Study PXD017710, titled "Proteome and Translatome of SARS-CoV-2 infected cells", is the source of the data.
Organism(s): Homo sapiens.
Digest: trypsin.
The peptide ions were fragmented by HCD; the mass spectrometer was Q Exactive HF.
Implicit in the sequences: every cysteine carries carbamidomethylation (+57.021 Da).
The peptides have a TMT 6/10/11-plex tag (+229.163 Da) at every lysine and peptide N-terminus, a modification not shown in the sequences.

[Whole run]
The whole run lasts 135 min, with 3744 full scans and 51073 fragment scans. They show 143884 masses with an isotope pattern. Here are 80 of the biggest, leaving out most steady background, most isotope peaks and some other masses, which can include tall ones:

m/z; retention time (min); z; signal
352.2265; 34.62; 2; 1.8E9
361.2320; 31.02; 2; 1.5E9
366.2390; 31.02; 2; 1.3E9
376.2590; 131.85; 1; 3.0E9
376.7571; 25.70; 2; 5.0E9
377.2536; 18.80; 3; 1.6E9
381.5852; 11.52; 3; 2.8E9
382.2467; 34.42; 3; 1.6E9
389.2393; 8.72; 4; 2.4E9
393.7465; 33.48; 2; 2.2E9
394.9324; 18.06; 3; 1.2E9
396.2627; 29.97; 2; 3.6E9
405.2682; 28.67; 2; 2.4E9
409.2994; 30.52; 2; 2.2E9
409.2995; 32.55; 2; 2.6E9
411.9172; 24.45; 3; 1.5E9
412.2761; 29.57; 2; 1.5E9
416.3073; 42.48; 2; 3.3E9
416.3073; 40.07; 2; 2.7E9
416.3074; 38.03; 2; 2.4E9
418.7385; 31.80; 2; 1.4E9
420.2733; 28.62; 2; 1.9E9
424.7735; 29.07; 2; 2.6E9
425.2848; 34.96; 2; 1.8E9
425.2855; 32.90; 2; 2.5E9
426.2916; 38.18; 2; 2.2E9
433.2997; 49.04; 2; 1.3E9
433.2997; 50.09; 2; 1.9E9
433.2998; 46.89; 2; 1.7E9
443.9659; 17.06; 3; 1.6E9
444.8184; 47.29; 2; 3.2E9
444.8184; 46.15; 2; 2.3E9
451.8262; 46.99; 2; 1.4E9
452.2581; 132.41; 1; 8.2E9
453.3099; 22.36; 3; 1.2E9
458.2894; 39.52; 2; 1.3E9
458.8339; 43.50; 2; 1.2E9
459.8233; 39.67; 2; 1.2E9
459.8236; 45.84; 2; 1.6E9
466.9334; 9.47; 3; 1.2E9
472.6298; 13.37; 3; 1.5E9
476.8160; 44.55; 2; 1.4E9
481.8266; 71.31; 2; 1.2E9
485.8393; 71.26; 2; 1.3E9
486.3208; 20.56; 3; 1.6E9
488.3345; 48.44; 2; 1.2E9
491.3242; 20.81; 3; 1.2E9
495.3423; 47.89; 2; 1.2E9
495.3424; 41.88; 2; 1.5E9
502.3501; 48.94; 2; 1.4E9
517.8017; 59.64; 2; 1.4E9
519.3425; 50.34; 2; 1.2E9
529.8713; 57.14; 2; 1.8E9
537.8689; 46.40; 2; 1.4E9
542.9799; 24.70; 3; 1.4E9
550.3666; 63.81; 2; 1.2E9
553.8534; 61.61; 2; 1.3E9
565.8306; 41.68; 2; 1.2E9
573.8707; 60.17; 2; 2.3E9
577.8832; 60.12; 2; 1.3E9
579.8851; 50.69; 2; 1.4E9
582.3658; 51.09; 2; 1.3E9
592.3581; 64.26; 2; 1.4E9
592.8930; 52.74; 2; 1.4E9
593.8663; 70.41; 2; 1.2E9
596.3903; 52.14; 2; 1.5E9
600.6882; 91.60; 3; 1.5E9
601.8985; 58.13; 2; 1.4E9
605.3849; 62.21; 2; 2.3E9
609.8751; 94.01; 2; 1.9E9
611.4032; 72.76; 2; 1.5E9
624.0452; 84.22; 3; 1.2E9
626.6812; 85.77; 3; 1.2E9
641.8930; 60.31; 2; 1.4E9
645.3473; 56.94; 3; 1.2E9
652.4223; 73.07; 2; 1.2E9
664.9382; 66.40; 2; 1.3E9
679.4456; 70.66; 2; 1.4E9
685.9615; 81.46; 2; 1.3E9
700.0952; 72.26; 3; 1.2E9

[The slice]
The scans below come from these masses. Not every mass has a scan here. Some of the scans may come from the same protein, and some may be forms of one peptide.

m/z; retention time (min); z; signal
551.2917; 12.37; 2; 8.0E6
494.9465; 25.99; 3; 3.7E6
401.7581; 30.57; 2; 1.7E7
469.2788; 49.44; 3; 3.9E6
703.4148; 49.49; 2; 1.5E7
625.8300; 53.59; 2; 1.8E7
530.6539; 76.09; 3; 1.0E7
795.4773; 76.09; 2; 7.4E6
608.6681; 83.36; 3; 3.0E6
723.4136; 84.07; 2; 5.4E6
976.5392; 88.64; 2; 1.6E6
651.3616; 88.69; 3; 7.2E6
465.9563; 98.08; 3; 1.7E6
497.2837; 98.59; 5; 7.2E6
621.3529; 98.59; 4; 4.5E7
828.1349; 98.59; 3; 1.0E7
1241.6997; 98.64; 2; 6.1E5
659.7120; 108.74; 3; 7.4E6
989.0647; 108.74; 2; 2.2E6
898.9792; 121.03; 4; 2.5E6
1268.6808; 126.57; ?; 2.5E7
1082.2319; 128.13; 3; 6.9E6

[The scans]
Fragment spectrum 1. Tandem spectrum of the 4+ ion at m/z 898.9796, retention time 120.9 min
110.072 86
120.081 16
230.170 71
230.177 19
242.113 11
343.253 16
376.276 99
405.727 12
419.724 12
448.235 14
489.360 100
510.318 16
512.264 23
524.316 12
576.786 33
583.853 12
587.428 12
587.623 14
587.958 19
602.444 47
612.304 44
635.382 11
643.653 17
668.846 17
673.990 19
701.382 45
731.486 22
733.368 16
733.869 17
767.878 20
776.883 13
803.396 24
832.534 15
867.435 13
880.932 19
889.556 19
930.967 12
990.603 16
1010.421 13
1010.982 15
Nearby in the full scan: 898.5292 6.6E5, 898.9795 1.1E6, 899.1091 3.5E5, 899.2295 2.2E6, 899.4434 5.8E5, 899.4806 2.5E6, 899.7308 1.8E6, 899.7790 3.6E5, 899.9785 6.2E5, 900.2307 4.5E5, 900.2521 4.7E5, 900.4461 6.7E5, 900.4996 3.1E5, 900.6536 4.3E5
Candidate sequences: {"LWGDHGQEALESAHVCLINATATGTEILK": "99%"}
Protein: NEDD8-activating enzyme E1 regulatory subunit (NAE1, Q13564)
Explained peaks: 110.072 is immonium H, 230.170 is whole tag, 343.253 is b1, 376.276 is y1, 419.724 is b5^2, 448.235 is b6^2, 489.360 is y2, 512.264 is b7^2, 576.786 is b8^2, 587.623 is b14^3, 587.958 is b14^3 iso1, 602.444 is y3, 612.304 is b9^2, 668.846 is b10^2, 673.990 is b16^3, 701.382 is b4, 731.486 is y4, 733.368 is b11^2, 733.869 is b11^2 iso1, 767.878 is b12-H2O^2, 776.883 is b12^2, 803.396 is b13-H2O^2, 832.534 is y5, 880.932 is b14^2, 889.556 is y6, 990.603 is y7

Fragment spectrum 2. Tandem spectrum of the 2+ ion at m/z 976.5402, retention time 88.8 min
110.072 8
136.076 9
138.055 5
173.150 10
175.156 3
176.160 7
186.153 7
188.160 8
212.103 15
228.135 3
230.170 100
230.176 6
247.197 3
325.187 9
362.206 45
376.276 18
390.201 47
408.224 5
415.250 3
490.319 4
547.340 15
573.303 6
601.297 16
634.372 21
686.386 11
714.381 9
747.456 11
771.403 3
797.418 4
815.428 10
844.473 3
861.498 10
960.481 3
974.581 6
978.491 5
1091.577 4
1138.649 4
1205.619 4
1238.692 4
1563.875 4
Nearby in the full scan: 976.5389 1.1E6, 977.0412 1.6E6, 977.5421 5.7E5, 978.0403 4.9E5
Candidate sequences: {"CPNLTYLNLSGNK": "99%"}
Protein: Acidic leucine-rich nuclear phosphoprotein 32 family member E (ANP32E, Q9BTT0)
Explained peaks: 136.076 is immonium Y, 212.103 is internal PN, 228.135 is internal NL, 230.170 is whole tag, 325.187 is internal PNL, 362.206 is a1, 376.276 is y1, 390.201 is b1, 490.319 is y2, 547.340 is y3, 573.303 is a3, 601.297 is b3, 634.372 is y4, 686.386 is a4, 714.381 is b4, 747.456 is y5, 797.418 is b5-H2O, 815.428 is b5, 844.473 is y6-NH3, 861.498 is y6, 960.481 is b6-H2O, 974.581 is y7, 978.491 is b6, 1091.577 is b7, 1205.619 is b8, 1238.692 is y9

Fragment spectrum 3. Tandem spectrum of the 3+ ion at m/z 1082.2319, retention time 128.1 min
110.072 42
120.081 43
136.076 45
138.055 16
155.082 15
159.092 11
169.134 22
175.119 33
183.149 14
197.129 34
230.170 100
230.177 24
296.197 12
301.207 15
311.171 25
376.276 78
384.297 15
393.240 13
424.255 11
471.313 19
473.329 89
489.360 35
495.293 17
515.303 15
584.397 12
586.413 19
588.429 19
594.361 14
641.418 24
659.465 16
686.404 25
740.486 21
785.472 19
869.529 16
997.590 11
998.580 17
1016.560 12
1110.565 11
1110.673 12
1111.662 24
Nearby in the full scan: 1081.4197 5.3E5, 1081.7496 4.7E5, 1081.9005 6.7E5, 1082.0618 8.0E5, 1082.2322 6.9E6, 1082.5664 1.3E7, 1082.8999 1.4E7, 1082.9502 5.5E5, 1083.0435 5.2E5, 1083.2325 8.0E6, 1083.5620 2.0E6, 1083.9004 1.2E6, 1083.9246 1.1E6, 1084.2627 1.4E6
Candidate sequences: {"GQSALVGSSYMSALEVGGLVGSIAAGYLSDR": "60%"}
Protein: Glucose-6-phosphate exchanger SLC37A4 (SLC37A4, O43826), if the peptide is right
Explained peaks: 136.076 is immonium Y, 175.119 is y1, 230.170 is whole tag, 686.404 is b5, 785.472 is b6, 1016.560 is b9
Probably co-isolated: ALGLGVEQLPVVFEDVVLHQATILPK [z=3] - 376.276 is y1, 471.313 is b3, 473.329 is y2, 584.397 is b4, 586.413 is y3, 641.418 is b5, 740.486 is b6, 869.529 is b7, 997.590 is b8, 1110.673 is b9

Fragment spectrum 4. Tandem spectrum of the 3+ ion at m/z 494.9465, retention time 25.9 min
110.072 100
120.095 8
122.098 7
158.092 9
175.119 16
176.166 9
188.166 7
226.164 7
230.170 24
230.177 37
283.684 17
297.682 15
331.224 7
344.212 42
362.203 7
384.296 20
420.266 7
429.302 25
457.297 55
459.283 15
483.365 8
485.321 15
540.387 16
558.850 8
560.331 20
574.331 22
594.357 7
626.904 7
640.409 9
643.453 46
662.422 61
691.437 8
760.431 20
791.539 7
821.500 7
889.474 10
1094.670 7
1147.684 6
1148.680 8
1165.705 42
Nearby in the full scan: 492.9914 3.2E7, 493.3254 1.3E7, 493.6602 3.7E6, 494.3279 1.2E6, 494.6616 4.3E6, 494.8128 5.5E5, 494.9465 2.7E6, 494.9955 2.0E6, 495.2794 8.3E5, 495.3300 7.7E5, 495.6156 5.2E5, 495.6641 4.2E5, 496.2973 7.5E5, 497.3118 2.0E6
Candidate sequences: {"NIHESVSAQIR": "99%"}
Protein: Calcium/calmodulin-dependent protein kinase type 1D (CAMK1D, Q8IU85)
Explained peaks: 110.072 is immonium H, 158.092 is y1-NH3, 175.119 is y1, 230.170 is whole tag, 297.682 is b3^2, 344.212 is b1, 362.203 is b4^2, 429.302 is a2, 457.297 is b2, 574.331 is y5, 594.357 is b3, 760.431 is y7, 889.474 is y8

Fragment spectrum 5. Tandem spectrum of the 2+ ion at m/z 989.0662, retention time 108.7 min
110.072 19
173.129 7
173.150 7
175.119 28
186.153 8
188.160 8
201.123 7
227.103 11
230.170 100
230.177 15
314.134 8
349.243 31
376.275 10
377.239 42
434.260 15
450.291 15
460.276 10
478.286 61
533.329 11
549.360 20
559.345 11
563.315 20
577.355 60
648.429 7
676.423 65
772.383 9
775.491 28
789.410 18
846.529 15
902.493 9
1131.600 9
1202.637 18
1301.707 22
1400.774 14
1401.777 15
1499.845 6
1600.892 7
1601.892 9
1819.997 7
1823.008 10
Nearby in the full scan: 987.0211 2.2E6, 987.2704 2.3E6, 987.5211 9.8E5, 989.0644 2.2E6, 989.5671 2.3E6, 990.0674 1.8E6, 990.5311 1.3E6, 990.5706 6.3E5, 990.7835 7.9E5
Candidate sequences: {"FTVVVATQLPESTSLR": "99%"}
Protein: NEDD8-activating enzyme E1 regulatory subunit (NAE1, Q13564)
Explained peaks: 173.129 is internal TV-CO, 175.119 is y1, 201.123 is internal TV, 227.103 is internal PE, 230.170 is whole tag, 314.134 is internal PES, 349.243 is a1, 377.239 is b1, 450.291 is a2, 460.276 is b2-H2O, 478.286 is b2, 549.360 is a3, 559.345 is b3-H2O, 563.315 is y5, 577.355 is b3, 648.429 is a4, 676.423 is b4, 772.383 is y7-NH3, 775.491 is b5, 789.410 is y7, 846.529 is b6, 902.493 is y8, 1131.600 is y10, 1202.637 is y11, 1301.707 is y12, 1400.774 is y13, 1401.777 is y13 iso1, 1499.845 is y14, 1600.892 is y15, 1601.892 is y15 iso1

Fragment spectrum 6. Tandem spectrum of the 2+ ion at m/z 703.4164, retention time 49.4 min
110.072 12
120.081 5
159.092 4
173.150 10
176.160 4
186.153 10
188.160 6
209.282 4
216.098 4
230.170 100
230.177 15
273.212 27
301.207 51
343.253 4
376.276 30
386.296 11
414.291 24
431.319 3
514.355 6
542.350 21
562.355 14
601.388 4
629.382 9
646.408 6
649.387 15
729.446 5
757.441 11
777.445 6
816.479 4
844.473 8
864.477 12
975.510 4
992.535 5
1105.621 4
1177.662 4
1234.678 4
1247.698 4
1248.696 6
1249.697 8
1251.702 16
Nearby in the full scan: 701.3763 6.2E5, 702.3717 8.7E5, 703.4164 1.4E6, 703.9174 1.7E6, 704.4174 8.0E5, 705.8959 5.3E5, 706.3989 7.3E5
Candidate sequences: {"ALQSQSWK": "99%"}
Protein: Proteasome adapter and scaffold protein ECM29 (ECPAS, Q5VYK3)
Explained peaks: 159.092 is immonium W, 216.098 is internal QS, 230.170 is whole tag, 273.212 is a1, 301.207 is b1, 376.276 is y1, 386.296 is a2, 414.291 is b2, 514.355 is a3, 542.350 is b3, 562.355 is y2, 601.388 is a4, 629.382 is b4, 649.387 is y3, 729.446 is a5, 757.441 is b5, 777.445 is y4, 816.479 is a6, 844.473 is b6, 864.477 is y5, 975.510 is y6-NH3, 992.535 is y6, 1105.621 is y7

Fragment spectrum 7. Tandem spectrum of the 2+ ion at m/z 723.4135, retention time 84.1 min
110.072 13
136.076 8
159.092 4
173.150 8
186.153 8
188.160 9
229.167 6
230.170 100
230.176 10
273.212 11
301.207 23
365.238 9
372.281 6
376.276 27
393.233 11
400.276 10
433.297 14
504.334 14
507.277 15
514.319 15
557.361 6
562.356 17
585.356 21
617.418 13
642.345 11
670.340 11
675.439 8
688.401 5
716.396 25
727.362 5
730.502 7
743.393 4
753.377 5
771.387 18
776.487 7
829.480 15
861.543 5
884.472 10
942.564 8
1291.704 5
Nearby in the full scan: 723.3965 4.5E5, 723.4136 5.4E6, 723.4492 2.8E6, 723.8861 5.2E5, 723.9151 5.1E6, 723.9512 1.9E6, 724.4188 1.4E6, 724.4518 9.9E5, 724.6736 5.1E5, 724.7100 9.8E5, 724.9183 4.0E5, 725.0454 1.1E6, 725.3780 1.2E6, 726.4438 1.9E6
Candidate sequences: {"YNYTLWK": "99%"}
Protein: Protein TASOR (TASOR, Q9UK61)
Explained peaks: 136.076 is immonium Y, 159.092 is immonium W, 230.170 is whole tag, 365.238 is a1, 376.276 is y1, 393.233 is b1, 507.277 is b2, 562.356 is y2, 642.345 is a3, 670.340 is b3, 675.439 is y3, 743.393 is a4, 753.377 is b4-H2O, 771.387 is b4, 776.487 is y4, 884.472 is b5
Probably co-isolated: AVNAMILAGK [z=2] - 400.276 is b2, 433.297 is y2, 504.334 is y3, 514.319 is b3, 585.356 is b4, 617.418 is y4, 716.396 is b5, 730.502 is y5, 829.480 is b6, 861.543 is y6, 942.564 is b7

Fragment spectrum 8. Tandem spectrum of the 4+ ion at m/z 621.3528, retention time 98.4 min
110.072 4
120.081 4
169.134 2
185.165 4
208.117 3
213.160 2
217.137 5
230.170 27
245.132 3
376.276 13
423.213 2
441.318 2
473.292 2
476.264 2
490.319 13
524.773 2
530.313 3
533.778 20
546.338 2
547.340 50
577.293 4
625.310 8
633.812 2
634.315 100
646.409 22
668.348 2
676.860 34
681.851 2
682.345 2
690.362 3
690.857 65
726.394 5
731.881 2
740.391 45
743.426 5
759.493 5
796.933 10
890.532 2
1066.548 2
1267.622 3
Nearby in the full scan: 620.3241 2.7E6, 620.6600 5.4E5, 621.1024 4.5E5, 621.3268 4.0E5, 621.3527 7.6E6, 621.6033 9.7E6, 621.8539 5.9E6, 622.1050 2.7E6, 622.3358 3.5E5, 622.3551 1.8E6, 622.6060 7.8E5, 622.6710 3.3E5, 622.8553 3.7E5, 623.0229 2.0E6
Candidate sequences: {"ELRDHADSNIVIMLVGNK": "99%"}
Protein: Ras-related protein Rab-11B (RAB11B, Q15907) (or a close relative)
Explained peaks: 110.072 is immonium H, 185.165 is internal IV-CO, 213.160 is internal IV, 217.137 is internal IM-CO, 230.170 is whole tag, 245.132 is internal IM, 376.276 is y1, 423.213 is b9^3, 473.292 is y2-NH3, 476.264 is b6^2, 490.319 is y2, 524.773 is b7-H2O^2, 530.313 is y3-NH3, 533.778 is b7^2, 547.340 is y3, 577.293 is b8^2, 625.310 is b9-H2O^2, 634.315 is b9^2, 646.409 is y4, 681.851 is b10-H2O^2, 682.345 is b10-NH3^2, 690.857 is b10^2, 726.394 is b4-NH3, 731.881 is b11-NH3^2, 740.391 is b11^2, 743.426 is b4, 759.493 is y5, 796.933 is b12^2, 890.532 is y6, 1066.548 is b7, 1267.622 is b9

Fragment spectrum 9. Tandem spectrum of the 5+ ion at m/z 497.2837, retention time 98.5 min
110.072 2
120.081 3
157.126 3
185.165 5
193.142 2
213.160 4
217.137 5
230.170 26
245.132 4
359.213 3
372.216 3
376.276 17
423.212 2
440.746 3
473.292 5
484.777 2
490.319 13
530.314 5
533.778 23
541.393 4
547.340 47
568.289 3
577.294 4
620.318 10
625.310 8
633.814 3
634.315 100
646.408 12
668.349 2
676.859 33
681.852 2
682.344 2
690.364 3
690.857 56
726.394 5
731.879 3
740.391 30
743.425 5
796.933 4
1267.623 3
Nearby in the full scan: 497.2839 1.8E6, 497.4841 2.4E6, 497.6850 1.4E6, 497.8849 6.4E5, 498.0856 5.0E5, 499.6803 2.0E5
The same neutral mass as scan 8, at another charge and at about the same time. Recurring here: that scan's b9^3, b10^2, b11^2, b12^2, y1, y2, y3 and y4.
Candidate sequences: {"ELRDHADSNIVIMLVGNK": "99%"}
Protein: Ras-related protein Rab-11B (RAB11B, Q15907) (or a close relative)
Explained peaks: 110.072 is immonium H, 185.165 is internal IV-CO, 213.160 is internal IV, 217.137 is internal IM-CO, 230.170 is whole tag, 245.132 is internal IM, 359.213 is b1, 372.216 is b4^2, 376.276 is y1, 423.212 is b9^3, 440.746 is b5^2, 473.292 is y2-NH3, 490.319 is y2, 530.314 is y3-NH3, 533.778 is b7^2, 547.340 is y3, 568.289 is b8-H2O^2, 577.294 is b8^2, 625.310 is b9-H2O^2, 634.315 is b9^2, 646.408 is y4, 681.852 is b10-H2O^2, 682.344 is b10-NH3^2, 690.857 is b10^2, 726.394 is b4-NH3, 731.879 is b11-NH3^2, 740.391 is b11^2, 743.425 is b4, 796.933 is b12^2, 1267.623 is b9

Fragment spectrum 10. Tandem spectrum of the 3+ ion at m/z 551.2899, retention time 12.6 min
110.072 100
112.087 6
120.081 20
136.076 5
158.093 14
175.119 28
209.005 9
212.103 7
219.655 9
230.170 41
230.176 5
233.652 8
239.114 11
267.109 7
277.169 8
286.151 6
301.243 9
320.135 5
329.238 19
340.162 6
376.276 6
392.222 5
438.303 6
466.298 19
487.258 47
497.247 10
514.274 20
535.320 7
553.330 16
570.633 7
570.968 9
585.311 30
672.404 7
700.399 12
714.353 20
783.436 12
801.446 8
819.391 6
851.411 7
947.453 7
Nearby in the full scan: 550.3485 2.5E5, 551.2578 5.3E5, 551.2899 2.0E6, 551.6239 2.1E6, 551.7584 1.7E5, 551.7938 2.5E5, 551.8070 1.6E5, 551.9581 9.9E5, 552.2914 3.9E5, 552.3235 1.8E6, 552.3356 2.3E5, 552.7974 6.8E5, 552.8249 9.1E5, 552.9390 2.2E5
Candidate sequences: {"VHSFTHEAPNQR": "99%"}
Protein: tRNA (34-2'-O)-methyltransferase regulator WDR6 (WDR6, Q9NNW5)
Explained peaks: 110.072 is immonium H, 112.087 is immonium R-NH3, 120.081 is immonium F, 158.093 is y1-NH3, 175.119 is y1, 212.103 is internal PN, 230.170 is whole tag, 233.652 is b2^2, 239.114 is internal TH, 267.109 is internal HE, 277.169 is b3^2, 286.151 is y2-NH3, 301.243 is a1, 329.238 is b1, 340.162 is internal PNQ, 392.222 is b5-H2O^2, 438.303 is a2, 466.298 is b2, 497.247 is y4-NH3, 514.274 is y4, 535.320 is b3-H2O, 553.330 is b3, 585.311 is y5, 672.404 is a4, 700.399 is b4, 714.353 is y6, 783.436 is b5-H2O, 801.446 is b5, 851.411 is y7

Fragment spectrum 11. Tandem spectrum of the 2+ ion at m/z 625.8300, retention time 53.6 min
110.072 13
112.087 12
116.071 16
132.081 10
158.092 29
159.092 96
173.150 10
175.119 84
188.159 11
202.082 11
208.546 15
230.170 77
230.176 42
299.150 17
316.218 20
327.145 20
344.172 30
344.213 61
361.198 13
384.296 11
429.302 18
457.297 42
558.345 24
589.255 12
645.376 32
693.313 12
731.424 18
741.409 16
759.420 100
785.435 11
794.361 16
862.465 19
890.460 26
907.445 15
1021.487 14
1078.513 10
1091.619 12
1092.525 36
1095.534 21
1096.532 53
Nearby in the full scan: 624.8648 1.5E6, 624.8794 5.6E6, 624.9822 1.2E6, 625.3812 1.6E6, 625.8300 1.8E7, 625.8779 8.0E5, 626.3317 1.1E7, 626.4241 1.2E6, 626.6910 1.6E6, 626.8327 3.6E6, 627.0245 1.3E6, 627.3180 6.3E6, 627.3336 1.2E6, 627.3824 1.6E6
Candidate sequences: {"NLTSNMWR": "99%"}
Protein: Proteasome adapter and scaffold protein ECM29 (ECPAS, Q5VYK3)
Explained peaks: 112.087 is immonium R-NH3, 158.092 is y1-NH3, 159.092 is immonium W, 175.119 is y1, 202.082 is internal SN, 230.170 is whole tag, 316.218 is a1, 344.172 is y2-NH3, 344.213 is b1, 361.198 is y2, 429.302 is a2, 457.297 is b2, 558.345 is b3, 589.255 is y4-NH3, 645.376 is b4, 693.313 is y5, 731.424 is a5, 741.409 is b5-H2O, 759.420 is b5, 794.361 is y6, 862.465 is a6, 890.460 is b6, 907.445 is y7

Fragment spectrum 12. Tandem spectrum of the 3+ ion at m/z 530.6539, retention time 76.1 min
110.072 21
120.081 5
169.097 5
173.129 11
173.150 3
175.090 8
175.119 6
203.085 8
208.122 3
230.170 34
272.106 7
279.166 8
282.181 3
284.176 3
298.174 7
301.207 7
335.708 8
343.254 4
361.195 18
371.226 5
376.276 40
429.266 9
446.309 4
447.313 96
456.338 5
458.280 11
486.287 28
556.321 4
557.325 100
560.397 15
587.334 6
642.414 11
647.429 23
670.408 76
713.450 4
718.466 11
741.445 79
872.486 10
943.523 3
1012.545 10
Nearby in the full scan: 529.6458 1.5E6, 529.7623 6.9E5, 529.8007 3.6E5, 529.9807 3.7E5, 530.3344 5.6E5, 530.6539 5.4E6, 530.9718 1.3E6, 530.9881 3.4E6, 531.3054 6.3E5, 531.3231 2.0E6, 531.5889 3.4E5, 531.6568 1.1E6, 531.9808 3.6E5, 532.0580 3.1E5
Candidate sequences: {"AQGAIAMASIAK": "99%"}
Protein: Proteasome adapter and scaffold protein ECM29 (ECPAS, Q5VYK3)
Explained peaks: 175.090 is internal AM-CO, 203.085 is internal AM, 230.170 is whole tag, 301.207 is b1, 376.276 is y1, 429.266 is b2, 447.313 is y2, 486.287 is b3, 557.325 is b4, 560.397 is y3, 642.414 is a5, 647.429 is y4, 670.408 is b5, 713.450 is a6, 718.466 is y5, 741.445 is b6, 872.486 is b7, 943.523 is b8, 1012.545 is b9-H2O

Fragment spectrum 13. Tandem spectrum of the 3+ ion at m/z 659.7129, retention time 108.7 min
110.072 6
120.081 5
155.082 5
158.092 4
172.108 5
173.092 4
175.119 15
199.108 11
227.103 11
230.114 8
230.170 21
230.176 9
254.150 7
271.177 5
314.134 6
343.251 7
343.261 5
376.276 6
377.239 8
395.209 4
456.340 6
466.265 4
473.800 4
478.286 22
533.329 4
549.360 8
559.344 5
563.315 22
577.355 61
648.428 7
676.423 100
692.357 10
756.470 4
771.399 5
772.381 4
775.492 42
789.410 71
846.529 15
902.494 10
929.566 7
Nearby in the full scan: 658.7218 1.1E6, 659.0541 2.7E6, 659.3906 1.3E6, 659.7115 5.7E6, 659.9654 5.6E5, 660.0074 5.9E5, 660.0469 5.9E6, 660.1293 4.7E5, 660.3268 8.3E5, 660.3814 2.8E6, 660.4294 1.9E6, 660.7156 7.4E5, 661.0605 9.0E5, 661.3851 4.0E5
Same neutral mass as scan 5, at another charge and at about the same time. Recurring here: that scan's b3, b4, b5, b6, y1, y5, y7 and y8.
Candidate sequences: {"FTVVVATQLPESTSLR": "99%"}
Protein: NEDD8-activating enzyme E1 regulatory subunit (NAE1, Q13564)
Explained peaks: 120.081 is immonium F, 155.082 is internal AT-H2O, 158.092 is y1-NH3, 173.092 is internal AT, 175.119 is y1, 199.108 is internal PE-CO, 227.103 is internal PE, 230.114 is internal TQ, 230.170 is whole tag, 271.177 is y2-NH3, 314.134 is internal PES, 377.239 is b1, 395.209 is y7^2, 478.286 is b2, 549.360 is a3, 559.344 is b3-H2O, 563.315 is y5, 577.355 is b3, 648.428 is a4, 676.423 is b4, 692.357 is y6, 771.399 is y7-H2O, 772.381 is y7-NH3, 775.492 is b5, 789.410 is y7, 846.529 is b6, 902.494 is y8, 929.566 is b7-H2O

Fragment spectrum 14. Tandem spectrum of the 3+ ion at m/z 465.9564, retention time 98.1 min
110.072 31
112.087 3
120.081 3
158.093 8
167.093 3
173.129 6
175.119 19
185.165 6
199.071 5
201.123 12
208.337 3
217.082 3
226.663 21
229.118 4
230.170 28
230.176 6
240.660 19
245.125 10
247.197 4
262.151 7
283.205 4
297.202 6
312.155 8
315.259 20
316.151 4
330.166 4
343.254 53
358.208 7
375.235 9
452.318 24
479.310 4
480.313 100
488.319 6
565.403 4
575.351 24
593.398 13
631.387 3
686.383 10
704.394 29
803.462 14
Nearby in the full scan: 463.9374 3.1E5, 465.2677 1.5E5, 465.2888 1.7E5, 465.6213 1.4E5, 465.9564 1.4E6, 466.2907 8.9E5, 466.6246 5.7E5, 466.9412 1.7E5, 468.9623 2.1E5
Candidate sequences: {"LHLVESLLSR": "99%"}
Protein: Proteasome adapter and scaffold protein ECM29 (ECPAS, Q5VYK3)
Explained peaks: 110.072 is immonium H, 112.087 is immonium R-NH3, 158.093 is y1-NH3, 173.129 is internal SL-CO, 175.119 is y1, 199.071 is internal ES-H2O, 201.123 is internal SL, 217.082 is internal ES, 229.118 is internal VE, 230.170 is whole tag, 240.660 is b2^2, 245.125 is y2-NH3, 262.151 is y2, 297.202 is b3^2, 312.155 is internal ESL-H2O, 315.259 is a1, 316.151 is internal VES, 330.166 is internal ESL, 343.254 is b1, 358.208 is y3-NH3, 375.235 is y3, 452.318 is a2, 480.313 is b2, 488.319 is y4, 565.403 is a3, 575.351 is y5, 593.398 is b3, 686.383 is y6-H2O, 704.394 is y6, 803.462 is y7

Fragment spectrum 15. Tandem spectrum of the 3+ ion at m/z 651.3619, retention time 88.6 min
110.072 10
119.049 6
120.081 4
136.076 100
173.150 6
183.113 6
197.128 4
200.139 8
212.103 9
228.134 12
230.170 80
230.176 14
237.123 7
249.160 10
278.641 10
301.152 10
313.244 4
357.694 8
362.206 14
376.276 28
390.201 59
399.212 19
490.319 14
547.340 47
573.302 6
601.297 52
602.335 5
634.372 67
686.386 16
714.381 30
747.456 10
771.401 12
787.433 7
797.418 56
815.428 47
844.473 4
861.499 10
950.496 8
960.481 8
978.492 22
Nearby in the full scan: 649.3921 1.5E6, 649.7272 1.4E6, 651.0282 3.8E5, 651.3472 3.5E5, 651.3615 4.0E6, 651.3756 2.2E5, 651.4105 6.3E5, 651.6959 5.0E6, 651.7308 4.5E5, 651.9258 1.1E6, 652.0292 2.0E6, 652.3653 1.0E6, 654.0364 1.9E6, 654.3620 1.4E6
The same neutral mass as scan 2, at another charge and at about the same time. The peaks in common include scan 2's b5, b6, y1, y2, y3, y4, y5 and y6.
Candidate sequences: {"CPNLTYLNLSGNK": "99%"}
Protein: Acidic leucine-rich nuclear phosphoprotein 32 family member E (ANP32E, Q9BTT0)
Explained peaks: 136.076 is immonium Y, 200.139 is internal NL-CO, 212.103 is internal PN, 228.134 is internal NL, 230.170 is whole tag, 362.206 is a1, 376.276 is y1, 390.201 is b1, 490.319 is y2, 547.340 is y3, 573.302 is a3, 601.297 is b3, 634.372 is y4, 686.386 is a4, 714.381 is b4, 747.456 is y5, 787.433 is a5, 797.418 is b5-H2O, 815.428 is b5, 844.473 is y6-NH3, 861.499 is y6, 950.496 is a6, 960.481 is b6-H2O, 978.492 is b6

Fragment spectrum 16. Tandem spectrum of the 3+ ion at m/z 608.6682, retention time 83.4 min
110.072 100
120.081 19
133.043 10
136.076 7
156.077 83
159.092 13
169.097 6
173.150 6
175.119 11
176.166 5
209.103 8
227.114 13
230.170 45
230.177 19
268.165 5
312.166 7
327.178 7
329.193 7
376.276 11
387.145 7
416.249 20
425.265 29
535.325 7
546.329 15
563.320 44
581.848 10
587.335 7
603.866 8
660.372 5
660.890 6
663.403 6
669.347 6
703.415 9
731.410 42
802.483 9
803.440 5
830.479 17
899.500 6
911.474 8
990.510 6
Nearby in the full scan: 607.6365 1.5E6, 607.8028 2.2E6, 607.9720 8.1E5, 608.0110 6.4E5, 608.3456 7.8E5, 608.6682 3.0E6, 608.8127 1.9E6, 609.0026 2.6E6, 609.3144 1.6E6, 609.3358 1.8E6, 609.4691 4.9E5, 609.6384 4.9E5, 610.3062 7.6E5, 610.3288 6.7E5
Candidate sequences: {"KFDIEAWM[Oxidation]PGR": "99%"}
Protein: Serine--tRNA ligase, mitochondrial (SARS2, Q9NP81)
Explained peaks: 120.081 is immonium F, 159.092 is immonium W, 175.119 is y1, 230.170 is whole tag, 312.166 is y3-NH3, 329.193 is y3, 425.265 is b3^2, 546.329 is b5^2, 581.848 is b6^2, 587.335 is prec-CH4SO^3, 669.347 is y6-CH4SO, 911.474 is y8-CH4SO

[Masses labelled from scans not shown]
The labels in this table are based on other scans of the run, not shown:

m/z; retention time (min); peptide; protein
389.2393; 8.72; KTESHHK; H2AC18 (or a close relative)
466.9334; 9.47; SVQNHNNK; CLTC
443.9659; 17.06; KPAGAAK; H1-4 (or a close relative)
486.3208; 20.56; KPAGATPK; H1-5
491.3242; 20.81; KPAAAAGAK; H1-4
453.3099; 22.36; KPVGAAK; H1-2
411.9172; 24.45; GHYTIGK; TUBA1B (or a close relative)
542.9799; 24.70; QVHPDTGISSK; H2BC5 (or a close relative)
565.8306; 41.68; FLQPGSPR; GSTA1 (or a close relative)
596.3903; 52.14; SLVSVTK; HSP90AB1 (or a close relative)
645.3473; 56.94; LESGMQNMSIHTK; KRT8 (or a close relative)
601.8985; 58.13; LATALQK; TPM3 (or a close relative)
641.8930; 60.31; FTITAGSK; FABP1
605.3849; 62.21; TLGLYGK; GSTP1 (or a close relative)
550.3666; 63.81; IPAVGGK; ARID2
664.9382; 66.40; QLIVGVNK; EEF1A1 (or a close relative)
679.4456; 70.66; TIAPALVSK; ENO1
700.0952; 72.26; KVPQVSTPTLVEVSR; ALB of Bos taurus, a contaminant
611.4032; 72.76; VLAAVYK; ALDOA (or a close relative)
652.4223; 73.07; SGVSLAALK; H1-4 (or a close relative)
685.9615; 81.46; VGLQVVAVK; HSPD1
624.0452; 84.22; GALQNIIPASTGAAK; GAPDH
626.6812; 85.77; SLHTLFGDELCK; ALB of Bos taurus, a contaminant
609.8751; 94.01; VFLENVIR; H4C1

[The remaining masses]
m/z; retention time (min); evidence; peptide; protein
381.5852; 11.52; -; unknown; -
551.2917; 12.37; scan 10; VHSFTHEAPNQR; WDR6
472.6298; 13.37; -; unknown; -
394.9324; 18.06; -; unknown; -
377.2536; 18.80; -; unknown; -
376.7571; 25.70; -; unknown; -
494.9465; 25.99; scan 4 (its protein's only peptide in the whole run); NIHESVSAQIR; CAMK1D (rests on one peptide)
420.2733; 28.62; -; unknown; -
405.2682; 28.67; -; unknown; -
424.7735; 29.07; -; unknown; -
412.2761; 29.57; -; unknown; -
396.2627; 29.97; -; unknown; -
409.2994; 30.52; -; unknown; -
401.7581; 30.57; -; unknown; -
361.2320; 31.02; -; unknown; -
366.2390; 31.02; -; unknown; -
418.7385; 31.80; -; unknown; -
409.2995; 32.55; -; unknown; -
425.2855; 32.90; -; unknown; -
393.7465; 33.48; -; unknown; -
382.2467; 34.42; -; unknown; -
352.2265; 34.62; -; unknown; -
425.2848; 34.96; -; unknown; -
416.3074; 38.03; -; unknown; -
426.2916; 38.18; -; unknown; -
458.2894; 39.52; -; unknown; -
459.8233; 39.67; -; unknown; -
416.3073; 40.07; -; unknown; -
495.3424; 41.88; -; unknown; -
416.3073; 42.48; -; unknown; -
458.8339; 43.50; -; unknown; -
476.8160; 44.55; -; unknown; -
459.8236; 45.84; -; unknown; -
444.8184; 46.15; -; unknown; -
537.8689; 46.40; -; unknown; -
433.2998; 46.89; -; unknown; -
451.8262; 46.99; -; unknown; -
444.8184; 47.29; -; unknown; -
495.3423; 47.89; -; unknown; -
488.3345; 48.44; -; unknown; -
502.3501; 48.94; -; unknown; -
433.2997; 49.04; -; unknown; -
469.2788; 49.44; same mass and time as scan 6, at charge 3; ALQSQSWK; ECPAS
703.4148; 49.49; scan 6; ALQSQSWK; ECPAS
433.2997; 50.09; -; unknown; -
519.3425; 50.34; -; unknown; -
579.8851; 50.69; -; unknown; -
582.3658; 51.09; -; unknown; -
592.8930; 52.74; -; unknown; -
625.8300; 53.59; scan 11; NLTSNMWR; ECPAS
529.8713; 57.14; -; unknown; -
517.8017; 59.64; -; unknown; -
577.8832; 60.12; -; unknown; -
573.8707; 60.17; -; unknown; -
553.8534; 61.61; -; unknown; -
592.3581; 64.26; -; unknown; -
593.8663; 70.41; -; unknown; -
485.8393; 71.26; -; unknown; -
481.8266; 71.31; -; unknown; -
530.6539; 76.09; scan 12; AQGAIAMASIAK; ECPAS
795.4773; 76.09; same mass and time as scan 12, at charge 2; AQGAIAMASIAK; ECPAS
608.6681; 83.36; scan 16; KFDIEAWM[Oxidation]PGR; SARS2
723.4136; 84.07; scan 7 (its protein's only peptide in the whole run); YNYTLWK; TASOR (rests on one peptide)
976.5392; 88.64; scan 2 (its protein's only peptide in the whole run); CPNLTYLNLSGNK; ANP32E (rests on one peptide)
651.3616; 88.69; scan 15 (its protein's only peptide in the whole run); CPNLTYLNLSGNK; ANP32E (rests on one peptide)
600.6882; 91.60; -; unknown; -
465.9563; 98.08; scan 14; LHLVESLLSR; ECPAS
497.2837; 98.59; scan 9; ELRDHADSNIVIMLVGNK; RAB11B (or a close relative)
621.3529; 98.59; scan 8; ELRDHADSNIVIMLVGNK; RAB11B (or a close relative)
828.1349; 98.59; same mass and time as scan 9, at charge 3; ELRDHADSNIVIMLVGNK; RAB11B (or a close relative)
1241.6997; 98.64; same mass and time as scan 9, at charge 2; ELRDHADSNIVIMLVGNK; RAB11B (or a close relative)
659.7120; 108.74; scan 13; FTVVVATQLPESTSLR; NAE1
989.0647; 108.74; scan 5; FTVVVATQLPESTSLR; NAE1
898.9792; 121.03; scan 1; LWGDHGQEALESAHVCLINATATGTEILK; NAE1
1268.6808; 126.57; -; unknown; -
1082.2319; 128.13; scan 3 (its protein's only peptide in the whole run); GQSALVGSSYMSALEVGGLVGSIAAGYLSDR (uncertain); SLC37A4, if the peptide is right (rests on one peptide)
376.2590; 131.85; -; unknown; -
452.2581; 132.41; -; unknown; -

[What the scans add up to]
- Scans 1, 5 and 13: 2 peptides of NEDD8-activating enzyme E1 regulatory subunit (NAE1, Q13564). These scans cover residues 19-47 and 123-138 of its 534 residues.
- Scans 6, 11, 12 and 14: 4 peptides of Proteasome adapter and scaffold protein ECM29 (ECPAS, Q5VYK3). These scans cover residues 838-847, 1170-1177, 1535-1542 and 1545-1556 of its 1845 residues.